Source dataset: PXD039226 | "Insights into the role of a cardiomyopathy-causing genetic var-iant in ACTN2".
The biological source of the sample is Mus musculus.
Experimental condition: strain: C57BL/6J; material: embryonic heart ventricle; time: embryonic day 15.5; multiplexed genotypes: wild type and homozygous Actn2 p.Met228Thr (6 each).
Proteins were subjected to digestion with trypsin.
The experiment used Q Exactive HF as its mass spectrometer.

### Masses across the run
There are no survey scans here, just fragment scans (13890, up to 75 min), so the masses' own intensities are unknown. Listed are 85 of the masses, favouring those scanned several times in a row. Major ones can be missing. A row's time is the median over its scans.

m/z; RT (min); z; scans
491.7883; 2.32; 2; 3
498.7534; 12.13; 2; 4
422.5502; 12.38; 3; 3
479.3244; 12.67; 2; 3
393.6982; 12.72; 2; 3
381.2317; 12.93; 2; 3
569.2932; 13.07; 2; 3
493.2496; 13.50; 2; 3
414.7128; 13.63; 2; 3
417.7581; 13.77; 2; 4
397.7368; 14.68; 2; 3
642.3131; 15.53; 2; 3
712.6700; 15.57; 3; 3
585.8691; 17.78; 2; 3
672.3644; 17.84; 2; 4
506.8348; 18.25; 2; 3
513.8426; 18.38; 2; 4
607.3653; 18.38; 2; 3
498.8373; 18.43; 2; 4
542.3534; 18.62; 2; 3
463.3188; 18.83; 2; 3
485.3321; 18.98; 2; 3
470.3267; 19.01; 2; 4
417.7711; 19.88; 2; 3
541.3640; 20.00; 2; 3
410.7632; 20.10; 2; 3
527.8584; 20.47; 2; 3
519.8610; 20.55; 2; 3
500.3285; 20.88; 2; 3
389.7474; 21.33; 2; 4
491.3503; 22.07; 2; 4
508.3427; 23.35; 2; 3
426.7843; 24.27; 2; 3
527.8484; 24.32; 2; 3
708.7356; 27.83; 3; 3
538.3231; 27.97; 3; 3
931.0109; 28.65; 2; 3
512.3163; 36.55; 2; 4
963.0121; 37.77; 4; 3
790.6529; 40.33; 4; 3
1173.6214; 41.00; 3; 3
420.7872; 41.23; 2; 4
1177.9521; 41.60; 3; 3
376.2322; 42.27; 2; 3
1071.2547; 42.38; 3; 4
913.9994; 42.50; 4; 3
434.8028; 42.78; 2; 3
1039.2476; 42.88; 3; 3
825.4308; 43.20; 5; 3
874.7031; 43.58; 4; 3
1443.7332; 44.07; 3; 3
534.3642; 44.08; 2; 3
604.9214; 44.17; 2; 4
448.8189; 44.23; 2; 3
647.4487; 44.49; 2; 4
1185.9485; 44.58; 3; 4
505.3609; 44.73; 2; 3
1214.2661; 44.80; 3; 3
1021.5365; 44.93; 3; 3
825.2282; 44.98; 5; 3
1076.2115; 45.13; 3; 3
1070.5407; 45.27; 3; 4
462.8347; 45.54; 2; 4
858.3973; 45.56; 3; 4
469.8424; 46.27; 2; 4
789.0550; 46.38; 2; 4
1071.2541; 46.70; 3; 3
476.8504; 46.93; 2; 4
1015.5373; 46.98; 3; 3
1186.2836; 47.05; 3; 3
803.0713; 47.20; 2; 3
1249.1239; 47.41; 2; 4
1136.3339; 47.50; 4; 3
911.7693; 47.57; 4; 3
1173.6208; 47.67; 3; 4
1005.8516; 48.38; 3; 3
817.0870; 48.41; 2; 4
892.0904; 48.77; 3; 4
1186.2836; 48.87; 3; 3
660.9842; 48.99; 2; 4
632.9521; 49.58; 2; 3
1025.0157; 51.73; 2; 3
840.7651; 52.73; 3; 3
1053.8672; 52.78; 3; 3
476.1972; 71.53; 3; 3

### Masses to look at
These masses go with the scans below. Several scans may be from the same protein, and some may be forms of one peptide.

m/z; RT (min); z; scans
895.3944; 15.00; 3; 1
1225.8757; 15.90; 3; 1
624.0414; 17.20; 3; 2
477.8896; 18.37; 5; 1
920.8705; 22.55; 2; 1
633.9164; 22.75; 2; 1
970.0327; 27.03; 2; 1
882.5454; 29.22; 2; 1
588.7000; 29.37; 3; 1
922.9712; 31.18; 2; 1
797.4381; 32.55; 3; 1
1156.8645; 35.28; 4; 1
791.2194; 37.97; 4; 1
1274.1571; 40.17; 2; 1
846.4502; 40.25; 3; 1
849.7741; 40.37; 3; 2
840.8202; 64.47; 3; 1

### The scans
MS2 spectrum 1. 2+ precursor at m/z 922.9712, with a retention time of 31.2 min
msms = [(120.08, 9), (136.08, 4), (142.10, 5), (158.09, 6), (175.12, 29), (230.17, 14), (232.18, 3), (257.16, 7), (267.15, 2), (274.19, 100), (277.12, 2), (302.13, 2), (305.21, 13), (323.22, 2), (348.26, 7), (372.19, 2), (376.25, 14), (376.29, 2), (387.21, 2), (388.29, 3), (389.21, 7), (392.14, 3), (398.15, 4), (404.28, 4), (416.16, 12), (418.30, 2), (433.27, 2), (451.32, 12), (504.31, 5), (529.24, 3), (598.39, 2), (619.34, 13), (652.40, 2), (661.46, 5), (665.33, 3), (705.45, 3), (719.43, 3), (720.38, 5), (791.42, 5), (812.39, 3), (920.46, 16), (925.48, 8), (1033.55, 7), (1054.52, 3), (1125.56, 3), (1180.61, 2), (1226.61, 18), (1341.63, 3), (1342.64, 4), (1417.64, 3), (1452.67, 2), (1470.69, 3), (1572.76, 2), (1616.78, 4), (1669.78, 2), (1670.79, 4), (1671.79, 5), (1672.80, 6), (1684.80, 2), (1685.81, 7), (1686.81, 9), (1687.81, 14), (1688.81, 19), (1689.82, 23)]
Matches:
  [TMTpro]-AQDTAELFFEDVR | 99%
Matched peaks: Imm-F 120.08, y1-17 158.09, y1 175.12, y2-17 257.16, y2 274.19, internal FE 277.12, internal TAE 302.13, tag ion 305.21, a1 348.26, y3-17 372.19, b1 376.25, y3 389.21, internal FED 392.14, b2 504.31, b3 619.34, y5 665.33, b4 720.38, b5 791.42, y6 812.39, b6 920.46, y7 925.48, b7 1033.55, y8 1054.52, y9 1125.56, b8 1180.61, y10 1226.61, y11 1341.63, y11 iso1 1342.64, y12-17 1452.67

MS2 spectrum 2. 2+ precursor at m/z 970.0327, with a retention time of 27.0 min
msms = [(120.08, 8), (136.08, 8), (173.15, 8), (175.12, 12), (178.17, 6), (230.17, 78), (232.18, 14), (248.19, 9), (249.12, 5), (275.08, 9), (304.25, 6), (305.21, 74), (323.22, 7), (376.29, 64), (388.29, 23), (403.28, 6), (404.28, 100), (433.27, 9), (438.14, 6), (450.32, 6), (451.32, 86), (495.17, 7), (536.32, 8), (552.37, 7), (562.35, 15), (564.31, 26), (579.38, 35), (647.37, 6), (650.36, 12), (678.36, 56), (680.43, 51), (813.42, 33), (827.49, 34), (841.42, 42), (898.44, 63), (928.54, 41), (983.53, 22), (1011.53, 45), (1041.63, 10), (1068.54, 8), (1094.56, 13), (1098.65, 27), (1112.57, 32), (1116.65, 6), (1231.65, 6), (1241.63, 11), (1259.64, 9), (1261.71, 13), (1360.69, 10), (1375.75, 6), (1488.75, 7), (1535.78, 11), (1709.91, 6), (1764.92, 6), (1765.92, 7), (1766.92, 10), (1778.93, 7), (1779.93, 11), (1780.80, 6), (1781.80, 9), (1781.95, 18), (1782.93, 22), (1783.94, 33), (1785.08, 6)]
Matches:
  [TMTpro]-VC[Carbamidomethyl]NYGLTFTQK[TMTpro] | 99%
Matched peaks: Imm-F 120.08, Imm-Y 136.08, internal TF 249.12, internal C[Carbamidomethyl]N 275.08, tag ion 305.21, a1 376.29, b1 404.28, internal C[Carbamidomethyl]NY 438.14, y1 451.32, internal C[Carbamidomethyl]NYG 495.17, a2 536.32, y2-17 562.35, b2 564.31, y2 579.38, a3 650.36, b3 678.36, y3 680.43, a4 813.42, y4 827.49, b4 841.42, b5 898.44, y5 928.54, a6 983.53, b6 1011.53, y6 1041.63, b7-18 1094.56, y7 1098.65, b7 1112.57, a8 1231.65, b8-18 1241.63, b8 1259.64, y8 1261.71, b9 1360.69, y9 1375.75, b10 1488.75, y10 1535.78

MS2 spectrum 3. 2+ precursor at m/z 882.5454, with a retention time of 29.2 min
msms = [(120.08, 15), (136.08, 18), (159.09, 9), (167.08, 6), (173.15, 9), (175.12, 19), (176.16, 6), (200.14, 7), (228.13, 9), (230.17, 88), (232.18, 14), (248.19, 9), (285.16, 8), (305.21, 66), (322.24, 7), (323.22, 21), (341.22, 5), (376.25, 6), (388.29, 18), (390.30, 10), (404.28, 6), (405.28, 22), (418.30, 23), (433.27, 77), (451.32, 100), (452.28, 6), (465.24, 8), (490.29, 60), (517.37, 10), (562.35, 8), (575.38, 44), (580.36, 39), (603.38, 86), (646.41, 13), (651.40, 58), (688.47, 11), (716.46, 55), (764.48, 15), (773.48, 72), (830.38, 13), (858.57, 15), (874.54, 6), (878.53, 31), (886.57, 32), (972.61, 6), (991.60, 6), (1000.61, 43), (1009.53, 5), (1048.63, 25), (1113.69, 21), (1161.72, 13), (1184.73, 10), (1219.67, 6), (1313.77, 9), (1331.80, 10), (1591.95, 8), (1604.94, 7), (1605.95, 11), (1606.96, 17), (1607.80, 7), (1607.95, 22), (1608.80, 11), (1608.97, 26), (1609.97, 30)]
Matches:
  [TMTpro]-QGLLGINIAEK[TMTpro] | 99%
Matched peaks: internal IN-28 200.14, internal IN 228.13, internal GIN 285.16, tag ion 305.21, internal INI 341.22, a1 405.28, b1 433.27, y1 451.32, b2 490.29, y2-18 562.35, a3 575.38, y2 580.36, b3 603.38, y3 651.40, a4 688.47, b4 716.46, y4 764.48, b5 773.48, a6 858.57, y5 878.53, b6 886.57, a7 972.61, y6 991.60, b7 1000.61, y7 1048.63, b8 1113.69, y8 1161.72, b9 1184.73, b10 1313.77

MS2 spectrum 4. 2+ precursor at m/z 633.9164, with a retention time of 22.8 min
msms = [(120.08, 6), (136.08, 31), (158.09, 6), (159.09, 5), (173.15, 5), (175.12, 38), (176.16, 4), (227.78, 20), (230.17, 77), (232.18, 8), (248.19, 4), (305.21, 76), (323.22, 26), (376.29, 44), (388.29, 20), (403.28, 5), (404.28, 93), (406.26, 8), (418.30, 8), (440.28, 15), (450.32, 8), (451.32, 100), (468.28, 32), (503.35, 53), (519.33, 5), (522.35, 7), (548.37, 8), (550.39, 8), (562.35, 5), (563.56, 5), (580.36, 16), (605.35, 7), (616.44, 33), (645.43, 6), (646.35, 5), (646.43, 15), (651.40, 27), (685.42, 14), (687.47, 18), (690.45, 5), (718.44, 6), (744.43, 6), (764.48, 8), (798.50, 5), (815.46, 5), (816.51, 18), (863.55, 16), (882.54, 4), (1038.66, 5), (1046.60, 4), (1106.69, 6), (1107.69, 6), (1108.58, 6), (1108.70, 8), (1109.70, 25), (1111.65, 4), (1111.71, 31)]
Matches: no peptide assigned

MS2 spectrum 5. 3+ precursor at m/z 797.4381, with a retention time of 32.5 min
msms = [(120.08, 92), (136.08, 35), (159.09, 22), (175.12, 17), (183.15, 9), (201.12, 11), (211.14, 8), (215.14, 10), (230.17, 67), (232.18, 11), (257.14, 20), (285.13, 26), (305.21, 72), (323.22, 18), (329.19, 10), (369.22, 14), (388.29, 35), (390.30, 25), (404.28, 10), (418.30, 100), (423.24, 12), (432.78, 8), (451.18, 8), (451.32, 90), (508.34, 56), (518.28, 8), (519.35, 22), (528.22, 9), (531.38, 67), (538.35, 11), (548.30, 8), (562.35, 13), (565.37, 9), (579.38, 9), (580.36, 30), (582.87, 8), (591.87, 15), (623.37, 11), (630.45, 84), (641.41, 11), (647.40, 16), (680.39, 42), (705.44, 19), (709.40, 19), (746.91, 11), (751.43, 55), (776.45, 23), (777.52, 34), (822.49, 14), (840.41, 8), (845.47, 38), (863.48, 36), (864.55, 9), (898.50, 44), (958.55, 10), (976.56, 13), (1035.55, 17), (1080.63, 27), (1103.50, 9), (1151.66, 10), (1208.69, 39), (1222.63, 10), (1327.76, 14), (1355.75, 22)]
Matches:
  [TMTpro]-LLVFSTDAGFHFAGDGK[TMTpro] | 99%
Matched peaks: Imm-F 120.08, internal FH-28 257.14, internal FH 285.13, tag ion 305.21, a1 390.30, b1 418.30, internal FSTD 451.18, y1 451.32, y2 508.34, y7^2 518.28, b2 531.38, y3 623.37, b3 630.45, y4 680.39, b11^2 746.91, y5 751.43, b4 777.52, b5 864.55, y6 898.50, y7 1035.55, b7 1080.63, b8 1151.66, b9 1208.69, a10 1327.76, b10 1355.75

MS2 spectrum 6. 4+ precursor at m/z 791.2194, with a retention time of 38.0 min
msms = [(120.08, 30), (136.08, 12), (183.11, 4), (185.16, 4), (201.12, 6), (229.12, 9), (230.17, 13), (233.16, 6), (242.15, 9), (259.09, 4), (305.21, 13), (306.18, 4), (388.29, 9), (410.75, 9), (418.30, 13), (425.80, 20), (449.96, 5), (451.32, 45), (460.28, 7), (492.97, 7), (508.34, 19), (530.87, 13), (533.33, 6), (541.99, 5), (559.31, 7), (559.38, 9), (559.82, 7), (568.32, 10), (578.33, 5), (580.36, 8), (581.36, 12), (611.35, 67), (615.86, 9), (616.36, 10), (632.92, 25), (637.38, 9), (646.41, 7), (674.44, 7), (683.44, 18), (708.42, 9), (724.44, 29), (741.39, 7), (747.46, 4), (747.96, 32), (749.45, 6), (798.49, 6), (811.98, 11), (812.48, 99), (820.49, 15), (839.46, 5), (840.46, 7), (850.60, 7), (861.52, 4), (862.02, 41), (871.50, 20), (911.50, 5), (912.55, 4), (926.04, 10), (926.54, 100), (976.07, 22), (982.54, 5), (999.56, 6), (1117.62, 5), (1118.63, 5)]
Matches:
  [TMTpro]-IK[TMTpro]PLGFTEEVEVVLQFIC[Carbamidomethyl]K[TMTpro] | 99%
Matched peaks: Imm-F 120.08, internal EV-28 201.12, internal EV 229.12, internal LQ 242.15, internal EE 259.09, tag ion 305.21, y2^2 306.18, b1 418.30, b2^2 425.80, y1 451.32, b4^2 530.87, b5^2 559.38, y2 611.35, b6^2 632.92, b7-18^2 674.44, b7^2 683.44, y3 724.44, b8^2 747.96, b9^2 812.48, b2 850.60, b10^2 862.02, y4 871.50, b11^2 926.54, b12^2 976.07, y5-17 982.54, y5 999.56

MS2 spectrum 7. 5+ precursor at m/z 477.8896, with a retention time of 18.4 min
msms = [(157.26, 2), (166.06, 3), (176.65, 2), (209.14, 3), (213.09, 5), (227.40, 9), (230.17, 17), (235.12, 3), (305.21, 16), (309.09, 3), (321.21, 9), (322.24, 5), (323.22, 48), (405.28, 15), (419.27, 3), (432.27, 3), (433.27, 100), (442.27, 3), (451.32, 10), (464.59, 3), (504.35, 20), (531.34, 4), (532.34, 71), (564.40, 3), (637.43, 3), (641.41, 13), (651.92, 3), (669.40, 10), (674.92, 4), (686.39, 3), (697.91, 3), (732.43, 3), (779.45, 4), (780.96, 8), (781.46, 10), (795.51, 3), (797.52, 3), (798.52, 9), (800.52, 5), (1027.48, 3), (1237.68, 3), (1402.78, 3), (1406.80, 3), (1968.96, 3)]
Matches: none found

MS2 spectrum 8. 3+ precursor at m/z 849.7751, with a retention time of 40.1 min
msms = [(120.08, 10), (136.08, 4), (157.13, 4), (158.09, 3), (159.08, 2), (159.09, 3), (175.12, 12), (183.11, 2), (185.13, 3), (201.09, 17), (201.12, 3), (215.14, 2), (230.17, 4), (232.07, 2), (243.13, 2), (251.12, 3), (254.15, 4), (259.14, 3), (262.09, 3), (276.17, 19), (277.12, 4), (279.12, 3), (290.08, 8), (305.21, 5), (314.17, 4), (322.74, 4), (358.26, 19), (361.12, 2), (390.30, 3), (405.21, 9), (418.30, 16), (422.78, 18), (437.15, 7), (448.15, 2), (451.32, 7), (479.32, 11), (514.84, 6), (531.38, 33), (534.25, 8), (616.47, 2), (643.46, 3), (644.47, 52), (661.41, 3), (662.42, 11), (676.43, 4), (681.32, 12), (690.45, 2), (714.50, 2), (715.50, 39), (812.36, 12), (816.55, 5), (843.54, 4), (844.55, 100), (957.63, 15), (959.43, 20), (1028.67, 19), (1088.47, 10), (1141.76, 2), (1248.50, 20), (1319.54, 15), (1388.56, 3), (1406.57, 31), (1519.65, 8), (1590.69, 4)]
Matches:
  [TMTpro]-LLIAELAISAC[Carbamidomethyl]EFMFEETR | 99%
Matched peaks: Imm-F 120.08, internal IA-28 157.13, y1-17 158.09, internal SA 159.08, y1 175.12, internal IS-18 183.11, internal IA 185.13, internal AE 201.09, internal IS 201.12, internal EL-28 215.14, internal AC[Carbamidomethyl] 232.07, internal EL 243.13, internal FM-28 251.12, y2-17 259.14, internal C[Carbamidomethyl]E-28 262.09, y2 276.17, internal EF 277.12, internal FM 279.12, internal C[Carbamidomethyl]E 290.08, tag ion 305.21, internal IAE 314.17, internal AC[Carbamidomethyl]E 361.12, a1 390.30, y3 405.21, b1 418.30, internal C[Carbamidomethyl]EF 437.15, internal SAC[Carbamidomethyl]E 448.15, b2 531.38, y4 534.25, a3 616.47, b3 644.47, y5 681.32, b4 715.50, y6 812.36, a5 816.55, b5 844.55, b6 957.63, y7 959.43, b7 1028.67, y8 1088.47, b8 1141.76, y9 1248.50, y10 1319.54, y11-18 1388.56, y11 1406.57, y12 1519.65, y13 1590.69

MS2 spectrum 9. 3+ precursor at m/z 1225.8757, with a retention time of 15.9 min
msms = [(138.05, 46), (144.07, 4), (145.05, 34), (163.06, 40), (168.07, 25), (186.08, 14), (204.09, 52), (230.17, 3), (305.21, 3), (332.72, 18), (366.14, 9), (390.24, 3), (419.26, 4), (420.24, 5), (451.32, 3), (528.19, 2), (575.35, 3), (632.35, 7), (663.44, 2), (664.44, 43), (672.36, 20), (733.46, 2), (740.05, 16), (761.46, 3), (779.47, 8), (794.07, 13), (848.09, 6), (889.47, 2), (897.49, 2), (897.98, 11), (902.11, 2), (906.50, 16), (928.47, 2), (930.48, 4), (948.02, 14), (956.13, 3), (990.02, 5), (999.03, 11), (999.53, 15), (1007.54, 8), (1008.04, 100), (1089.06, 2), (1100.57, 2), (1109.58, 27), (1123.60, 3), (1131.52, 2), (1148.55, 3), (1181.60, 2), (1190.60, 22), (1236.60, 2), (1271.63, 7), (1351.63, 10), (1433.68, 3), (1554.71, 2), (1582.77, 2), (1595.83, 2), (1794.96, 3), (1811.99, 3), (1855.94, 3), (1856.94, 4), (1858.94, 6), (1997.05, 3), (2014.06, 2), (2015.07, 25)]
Matches: none found

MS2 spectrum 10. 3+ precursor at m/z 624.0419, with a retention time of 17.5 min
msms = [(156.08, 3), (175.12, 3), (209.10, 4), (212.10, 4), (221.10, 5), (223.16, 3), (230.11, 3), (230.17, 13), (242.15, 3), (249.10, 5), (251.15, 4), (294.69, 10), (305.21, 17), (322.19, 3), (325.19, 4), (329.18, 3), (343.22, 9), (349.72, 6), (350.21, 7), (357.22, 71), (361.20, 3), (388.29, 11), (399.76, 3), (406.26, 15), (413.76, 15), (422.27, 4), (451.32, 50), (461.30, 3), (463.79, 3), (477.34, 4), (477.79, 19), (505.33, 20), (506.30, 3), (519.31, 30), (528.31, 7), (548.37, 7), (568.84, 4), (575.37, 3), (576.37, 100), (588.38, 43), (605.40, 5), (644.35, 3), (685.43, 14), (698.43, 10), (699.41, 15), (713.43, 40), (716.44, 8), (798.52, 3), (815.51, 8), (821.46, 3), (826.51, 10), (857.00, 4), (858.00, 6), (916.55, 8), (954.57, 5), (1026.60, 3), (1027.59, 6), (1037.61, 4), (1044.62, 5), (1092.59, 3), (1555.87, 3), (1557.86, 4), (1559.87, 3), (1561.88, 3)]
Matches:
  [TMTpro]-TVAHIQTVQHK[TMTpro] | 99%
Matched peaks: internal AH 209.10, internal QT-18 212.10, internal HI-28 223.16, internal QT 230.11, internal IQ 242.15, internal HI 251.15, y2^2 294.69, tag ion 305.21, internal AHI 322.19, internal QTV 329.18, y3-17^2 350.21, b4^2 357.22, b1 406.26, b5^2 413.76, y1 451.32, a2 477.34, b6^2 477.79, b2 505.33, b7-18^2 519.31, b7^2 528.31, a3 548.37, b8-18^2 568.84, b3 576.37, y2 588.38, a4 685.43, y3-18 698.43, y3-17 699.41, b4 713.43, y3 716.44, a5 798.52, y4 815.51, b5 826.51, y5 916.55, b6 954.57, y6-18 1026.60, y6-17 1027.59, b7-18 1037.61, y6 1044.62

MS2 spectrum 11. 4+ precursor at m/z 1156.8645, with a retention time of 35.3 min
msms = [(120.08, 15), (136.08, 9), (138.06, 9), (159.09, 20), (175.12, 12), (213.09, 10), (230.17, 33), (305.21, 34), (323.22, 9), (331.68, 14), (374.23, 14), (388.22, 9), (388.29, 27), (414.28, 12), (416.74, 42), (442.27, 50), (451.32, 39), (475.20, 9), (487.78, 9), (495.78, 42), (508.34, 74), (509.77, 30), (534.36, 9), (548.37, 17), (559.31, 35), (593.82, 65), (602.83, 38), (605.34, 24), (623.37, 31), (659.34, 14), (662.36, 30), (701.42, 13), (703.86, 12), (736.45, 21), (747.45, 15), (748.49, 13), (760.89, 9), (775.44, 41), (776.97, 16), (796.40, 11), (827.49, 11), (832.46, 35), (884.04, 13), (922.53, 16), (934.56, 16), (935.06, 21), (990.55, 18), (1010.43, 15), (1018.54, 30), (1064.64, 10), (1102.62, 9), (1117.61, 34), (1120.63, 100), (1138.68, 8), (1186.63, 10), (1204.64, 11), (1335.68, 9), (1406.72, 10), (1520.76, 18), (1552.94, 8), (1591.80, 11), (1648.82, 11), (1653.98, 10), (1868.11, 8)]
Matches:
  [TMTpro]-HYGIGWVSMANAGPDTNGSQFFITLTK[TMTpro]PTWLDGK[TMTpro] as its M+2 isotope | 85%
  [TMTpro]-HYGIGWVSMANAGPDTN[Deamidated]GSQFFITLTK[TMTpro]PTWLDGK[TMTpro] as its M+1 isotope | 15%
The 1 Da shift has two readings: isotope or deamidation.
Matched peaks for the first candidate: Imm-F 120.08, Imm-Y 136.08, Imm-W 159.09, internal PD 213.09, tag ion 305.21, b3^2 331.68, b4^2 388.22, a1 414.28, b5^2 416.74, b1 442.27, y1 451.32, y2 508.34, b6^2 509.77, internal TK[TMTpro] 534.36, b7^2 559.31, b8-18^2 593.82, b8^2 602.83, b2 605.34, y3 623.37, b9-18^2 659.34, b3 662.36, b10^2 703.86, y4 736.45, a4 747.45, internal TLTK[TMTpro] 748.49, b11^2 760.89, b4 775.44, y8^2 776.97, b12^2 796.40, y9^2 827.49, b5 832.46, y10^2 884.04, y5 922.53, y11^2 934.56, y11^2 iso1 935.06, a6 990.55, b6 1018.54, y13^2 1064.64, y7-18 1102.62, b7 1117.61, y7 1120.63, b8-18 1186.63, b8 1204.64, b9 1335.68, b10 1406.72, b11 1520.76, y8 1552.94, b12 1591.80, b13 1648.82, y9 1653.98, y11 1868.11

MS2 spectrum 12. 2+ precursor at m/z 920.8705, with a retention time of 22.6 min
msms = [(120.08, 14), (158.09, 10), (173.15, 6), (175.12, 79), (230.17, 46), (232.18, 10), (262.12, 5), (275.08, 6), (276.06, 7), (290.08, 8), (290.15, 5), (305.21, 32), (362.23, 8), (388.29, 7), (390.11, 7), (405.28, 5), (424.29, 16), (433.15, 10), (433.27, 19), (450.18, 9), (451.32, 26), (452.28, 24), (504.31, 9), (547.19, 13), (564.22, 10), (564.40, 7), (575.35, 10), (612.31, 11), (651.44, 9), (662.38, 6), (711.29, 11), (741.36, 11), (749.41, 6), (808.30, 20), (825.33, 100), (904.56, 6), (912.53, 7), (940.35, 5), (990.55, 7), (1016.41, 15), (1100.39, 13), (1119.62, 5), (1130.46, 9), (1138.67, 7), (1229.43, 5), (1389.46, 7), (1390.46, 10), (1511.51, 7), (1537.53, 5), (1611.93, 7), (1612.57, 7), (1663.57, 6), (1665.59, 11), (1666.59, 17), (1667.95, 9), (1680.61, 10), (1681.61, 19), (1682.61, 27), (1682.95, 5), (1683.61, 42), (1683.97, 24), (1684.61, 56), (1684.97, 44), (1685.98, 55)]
Matches:
  [TMTpro]-FC[Carbamidomethyl]EC[Carbamidomethyl]DNFNC[Carbamidomethyl]DR | 99%
Matched peaks: Imm-F 120.08, y1-17 158.09, y1 175.12, y2 290.15, tag ion 305.21, internal C[Carbamidomethyl]DN 390.11, a1 424.29, y3-17 433.15, y3 450.18, b1 452.28, y4-17 547.19, y4 564.22, b2 612.31, y5 711.29, b3 741.36, y6-17 808.30, y6 825.33, y7 940.35, b5 1016.41, y8 1100.39, b6 1130.46, y9 1229.43, y10 1389.46, y10 iso1 1390.46

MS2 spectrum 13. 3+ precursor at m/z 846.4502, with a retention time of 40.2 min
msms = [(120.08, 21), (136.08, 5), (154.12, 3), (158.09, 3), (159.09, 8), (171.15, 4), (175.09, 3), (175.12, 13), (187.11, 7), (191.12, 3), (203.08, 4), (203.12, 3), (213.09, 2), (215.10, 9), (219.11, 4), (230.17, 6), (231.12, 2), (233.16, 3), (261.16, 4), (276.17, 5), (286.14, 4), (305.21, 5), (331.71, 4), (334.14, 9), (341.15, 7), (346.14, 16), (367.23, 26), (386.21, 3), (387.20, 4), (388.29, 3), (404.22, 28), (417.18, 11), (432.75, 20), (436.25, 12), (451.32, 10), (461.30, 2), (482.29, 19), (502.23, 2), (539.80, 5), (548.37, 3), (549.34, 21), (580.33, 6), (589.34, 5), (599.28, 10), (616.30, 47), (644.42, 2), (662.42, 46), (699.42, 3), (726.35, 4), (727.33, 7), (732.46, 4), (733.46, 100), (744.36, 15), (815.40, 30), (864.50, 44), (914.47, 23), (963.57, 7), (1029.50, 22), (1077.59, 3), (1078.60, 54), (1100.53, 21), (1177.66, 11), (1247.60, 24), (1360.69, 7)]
Matches:
  [TMTpro]-MLIAMVDVIFADVAQPDQTR | 99%
Matched peaks: Imm-F 120.08, y1-17 158.09, internal AM-28 175.09, y1 175.12, internal VD-28 187.11, internal FA-28 191.12, internal AM 203.08, internal MV-28 203.12, internal PD 213.09, internal VD 215.10, internal FA 219.11, internal MV 231.12, internal IF-28 233.16, internal IF 261.16, y2 276.17, internal ADV 286.14, tag ion 305.21, internal FAD 334.14, internal QPD 341.15, internal MVD 346.14, y3-18 386.21, y3-17 387.20, y3 404.22, internal AMVD 417.18, b1 436.25, y4-17 502.23, b2 549.34, y5-17 599.28, y5 616.30, b3-18 644.42, b3 662.42, y6-18 726.35, y6-17 727.33, b4 733.46, y6 744.36, y7 815.40, b5 864.50, y8 914.47, b6 963.57, y9 1029.50, b7 1078.60, y10 1100.53, b8 1177.66, y11 1247.60, y12 1360.69

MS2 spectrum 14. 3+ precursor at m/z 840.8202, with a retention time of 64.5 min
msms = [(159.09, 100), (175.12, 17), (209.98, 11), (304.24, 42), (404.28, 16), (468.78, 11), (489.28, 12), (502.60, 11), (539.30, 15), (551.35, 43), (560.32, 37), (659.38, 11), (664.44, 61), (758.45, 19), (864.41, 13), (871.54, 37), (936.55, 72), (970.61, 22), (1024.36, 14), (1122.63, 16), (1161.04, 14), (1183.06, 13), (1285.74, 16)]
Matches:
  [TMTpro]-VFITNGWLSDLVIVVAVTNR | 99%
Matched peaks: Imm-W 159.09, y1 175.12, b1 404.28, y4 489.28, b2 551.35, y5 560.32, y6 659.38, b3 664.44, y7 758.45, y8 871.54, b6 936.55, y9 970.61, b7 1122.63, y12 1285.74

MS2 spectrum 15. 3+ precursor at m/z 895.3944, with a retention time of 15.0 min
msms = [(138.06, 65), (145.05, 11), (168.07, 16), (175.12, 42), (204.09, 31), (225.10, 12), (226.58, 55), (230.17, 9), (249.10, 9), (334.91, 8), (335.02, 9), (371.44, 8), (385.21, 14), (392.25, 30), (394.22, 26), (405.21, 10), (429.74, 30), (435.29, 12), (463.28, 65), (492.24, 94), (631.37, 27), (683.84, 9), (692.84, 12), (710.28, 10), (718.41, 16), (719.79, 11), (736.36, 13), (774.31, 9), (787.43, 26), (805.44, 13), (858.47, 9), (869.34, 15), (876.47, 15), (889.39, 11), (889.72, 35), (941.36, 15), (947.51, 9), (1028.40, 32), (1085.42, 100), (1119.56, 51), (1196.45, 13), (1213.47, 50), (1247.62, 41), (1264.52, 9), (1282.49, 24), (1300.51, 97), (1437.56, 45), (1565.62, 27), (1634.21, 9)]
Matches:
  [TMTpro]-SAPASSAAGDQHSQGSC[Carbamidomethyl]SSDSTER | 99%
Matched peaks: y1 175.12, internal HS 225.10, b1 392.25, y3 405.21, a2 435.29, b2 463.28, y4 492.24, b4 631.37, b12-18^2 683.84, b12^2 692.84, y13-18^2 710.28, b5 718.41, b13^2 736.36, y14-18^2 774.31, b6-18 787.43, b6 805.44, b7-18 858.47, y16^2 869.34, b7 876.47, p-18^3 889.39, p-17^3 889.72, y8 941.36, b8 947.51, y9 1028.40, y10 1085.42, b10 1119.56, y11-17 1196.45, y11 1213.47, b11 1247.62, y12-18 1282.49, y12 1300.51, y13 1437.56, y14 1565.62

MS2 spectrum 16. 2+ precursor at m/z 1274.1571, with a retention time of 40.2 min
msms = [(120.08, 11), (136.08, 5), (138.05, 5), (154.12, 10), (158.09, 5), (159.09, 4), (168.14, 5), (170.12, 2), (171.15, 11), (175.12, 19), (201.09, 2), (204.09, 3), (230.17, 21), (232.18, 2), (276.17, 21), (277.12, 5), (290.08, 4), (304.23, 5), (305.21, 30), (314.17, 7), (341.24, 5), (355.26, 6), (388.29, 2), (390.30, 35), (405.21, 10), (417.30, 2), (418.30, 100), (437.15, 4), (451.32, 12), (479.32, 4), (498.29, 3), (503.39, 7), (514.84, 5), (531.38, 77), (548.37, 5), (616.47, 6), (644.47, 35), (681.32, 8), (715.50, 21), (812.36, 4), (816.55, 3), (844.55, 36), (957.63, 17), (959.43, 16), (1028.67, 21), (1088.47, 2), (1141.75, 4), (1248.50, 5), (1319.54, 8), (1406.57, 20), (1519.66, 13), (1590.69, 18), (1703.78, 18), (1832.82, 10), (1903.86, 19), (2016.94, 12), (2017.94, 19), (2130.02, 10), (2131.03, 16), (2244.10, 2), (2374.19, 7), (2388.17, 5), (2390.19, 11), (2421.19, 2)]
The same neutral mass as scan 8, in a different charge state and at about the same time. The peaks in common include that scan's y6, y7, y8, y9, y10, y11, y12 and y13.
Matches:
  [TMTpro]-LLIAELAISAC[Carbamidomethyl]EFMFEETR | 99%
Matched peaks: Imm-F 120.08, y1-17 158.09, y1 175.12, internal AE 201.09, y2 276.17, internal EF 277.12, internal C[Carbamidomethyl]E 290.08, tag ion 305.21, internal IAE 314.17, a1 390.30, y3 405.21, b1 418.30, internal C[Carbamidomethyl]EF 437.15, a2 503.39, b2 531.38, a3 616.47, b3 644.47, y5 681.32, b4 715.50, y6 812.36, a5 816.55, b5 844.55, b6 957.63, y7 959.43, b7 1028.67, y8 1088.47, b8 1141.75, y9 1248.50, y10 1319.54, y11 1406.57, y12 1519.66, y13 1590.69, y14 1703.78, y15 1832.82, y16 1903.86, y17 2016.94, y17 iso1 2017.94, y18 2130.02, y18 iso1 2131.03

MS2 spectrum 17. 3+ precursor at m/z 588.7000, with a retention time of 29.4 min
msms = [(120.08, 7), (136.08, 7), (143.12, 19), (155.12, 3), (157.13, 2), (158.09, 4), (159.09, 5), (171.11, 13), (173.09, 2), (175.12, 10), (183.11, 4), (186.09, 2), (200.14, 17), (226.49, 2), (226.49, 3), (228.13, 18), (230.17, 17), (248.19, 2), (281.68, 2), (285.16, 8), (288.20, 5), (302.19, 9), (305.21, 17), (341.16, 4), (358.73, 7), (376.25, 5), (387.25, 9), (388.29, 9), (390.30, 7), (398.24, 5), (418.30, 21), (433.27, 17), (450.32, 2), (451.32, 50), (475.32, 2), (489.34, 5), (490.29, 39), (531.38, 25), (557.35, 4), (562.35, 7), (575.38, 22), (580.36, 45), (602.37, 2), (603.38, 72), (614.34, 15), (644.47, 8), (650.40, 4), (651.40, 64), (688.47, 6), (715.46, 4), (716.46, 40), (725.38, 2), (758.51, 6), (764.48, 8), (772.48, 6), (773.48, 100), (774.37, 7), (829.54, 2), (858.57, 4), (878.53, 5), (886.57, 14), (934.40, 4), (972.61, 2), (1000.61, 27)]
The same neutral mass as scan 3, at another charge and at about the same time. Recurring here: scan 3's b5, b6, b7, y1, y2, y3, y4 and y5.
Matches:
  [TMTpro]-QGLLGINIAEK[TMTpro] | 99%
Matched peaks: internal GL-28 143.12, internal GL 171.11, internal IN-28 200.14, internal IN 228.13, y2-18^2 281.68, internal GIN 285.16, tag ion 305.21, internal LGIN 398.24, b1 433.27, y1 451.32, b2 490.29, y2-18 562.35, a3 575.38, y2 580.36, b3 603.38, y3 651.40, a4 688.47, b4 716.46, y4 764.48, b5 773.48, a6 858.57, y5 878.53, b6 886.57, a7 972.61, b7 1000.61

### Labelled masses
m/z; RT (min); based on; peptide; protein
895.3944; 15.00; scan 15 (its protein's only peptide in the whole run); [TMTpro]-SAPASSAAGDQHSQGSC[Carbamidomethyl]SSDSTER; Yaf2 (rests on one peptide)
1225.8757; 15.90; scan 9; no label; -
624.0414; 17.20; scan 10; [TMTpro]-TVAHIQTVQHK[TMTpro]; Acadl
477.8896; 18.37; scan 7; no label; -
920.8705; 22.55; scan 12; [TMTpro]-FC[Carbamidomethyl]EC[Carbamidomethyl]DNFNC[Carbamidomethyl]DR; Itgb1
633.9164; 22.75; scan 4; no label; -
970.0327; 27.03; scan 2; [TMTpro]-VC[Carbamidomethyl]NYGLTFTQK[TMTpro]; Vdac3
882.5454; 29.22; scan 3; [TMTpro]-QGLLGINIAEK[TMTpro]; Acadl
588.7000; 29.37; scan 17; [TMTpro]-QGLLGINIAEK[TMTpro]; Acadl
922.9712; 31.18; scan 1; [TMTpro]-AQDTAELFFEDVR; Acadl
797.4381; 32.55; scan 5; [TMTpro]-LLVFSTDAGFHFAGDGK[TMTpro]; Itgb1
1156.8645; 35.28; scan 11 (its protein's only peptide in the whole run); [TMTpro]-HYGIGWVSMANAGPDTNGSQFFITLTK[TMTpro]PTWLDGK[TMTpro] as its M+2 isotope; Ppic (rests on one peptide)
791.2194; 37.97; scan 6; [TMTpro]-IK[TMTpro]PLGFTEEVEVVLQFIC[Carbamidomethyl]K[TMTpro]; Itgb1
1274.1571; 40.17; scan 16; [TMTpro]-LLIAELAISAC[Carbamidomethyl]EFMFEETR; Acadl
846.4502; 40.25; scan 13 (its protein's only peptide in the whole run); [TMTpro]-MLIAMVDVIFADVAQPDQTR; Fbl (rests on one peptide)
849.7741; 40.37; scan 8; [TMTpro]-LLIAELAISAC[Carbamidomethyl]EFMFEETR; Acadl
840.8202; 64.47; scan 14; [TMTpro]-VFITNGWLSDLVIVVAVTNR; Acadl

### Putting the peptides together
- Scans 1, 3, 8, 10, 14, 16 and 17: 5 peptides of Long-chain specific acyl-CoA dehydrogenase, mitochondrial (Acadl, P51174). These scans cover residues 96-106, 202-221, 255-267, 293-311 and 323-333 of its 430 residues.
- Scans 5, 6 and 12: 3 peptides of Integrin beta-1 (Itgb1, P09055). These scans cover residues 273-289, 445-463 and 552-562 of its 798 residues.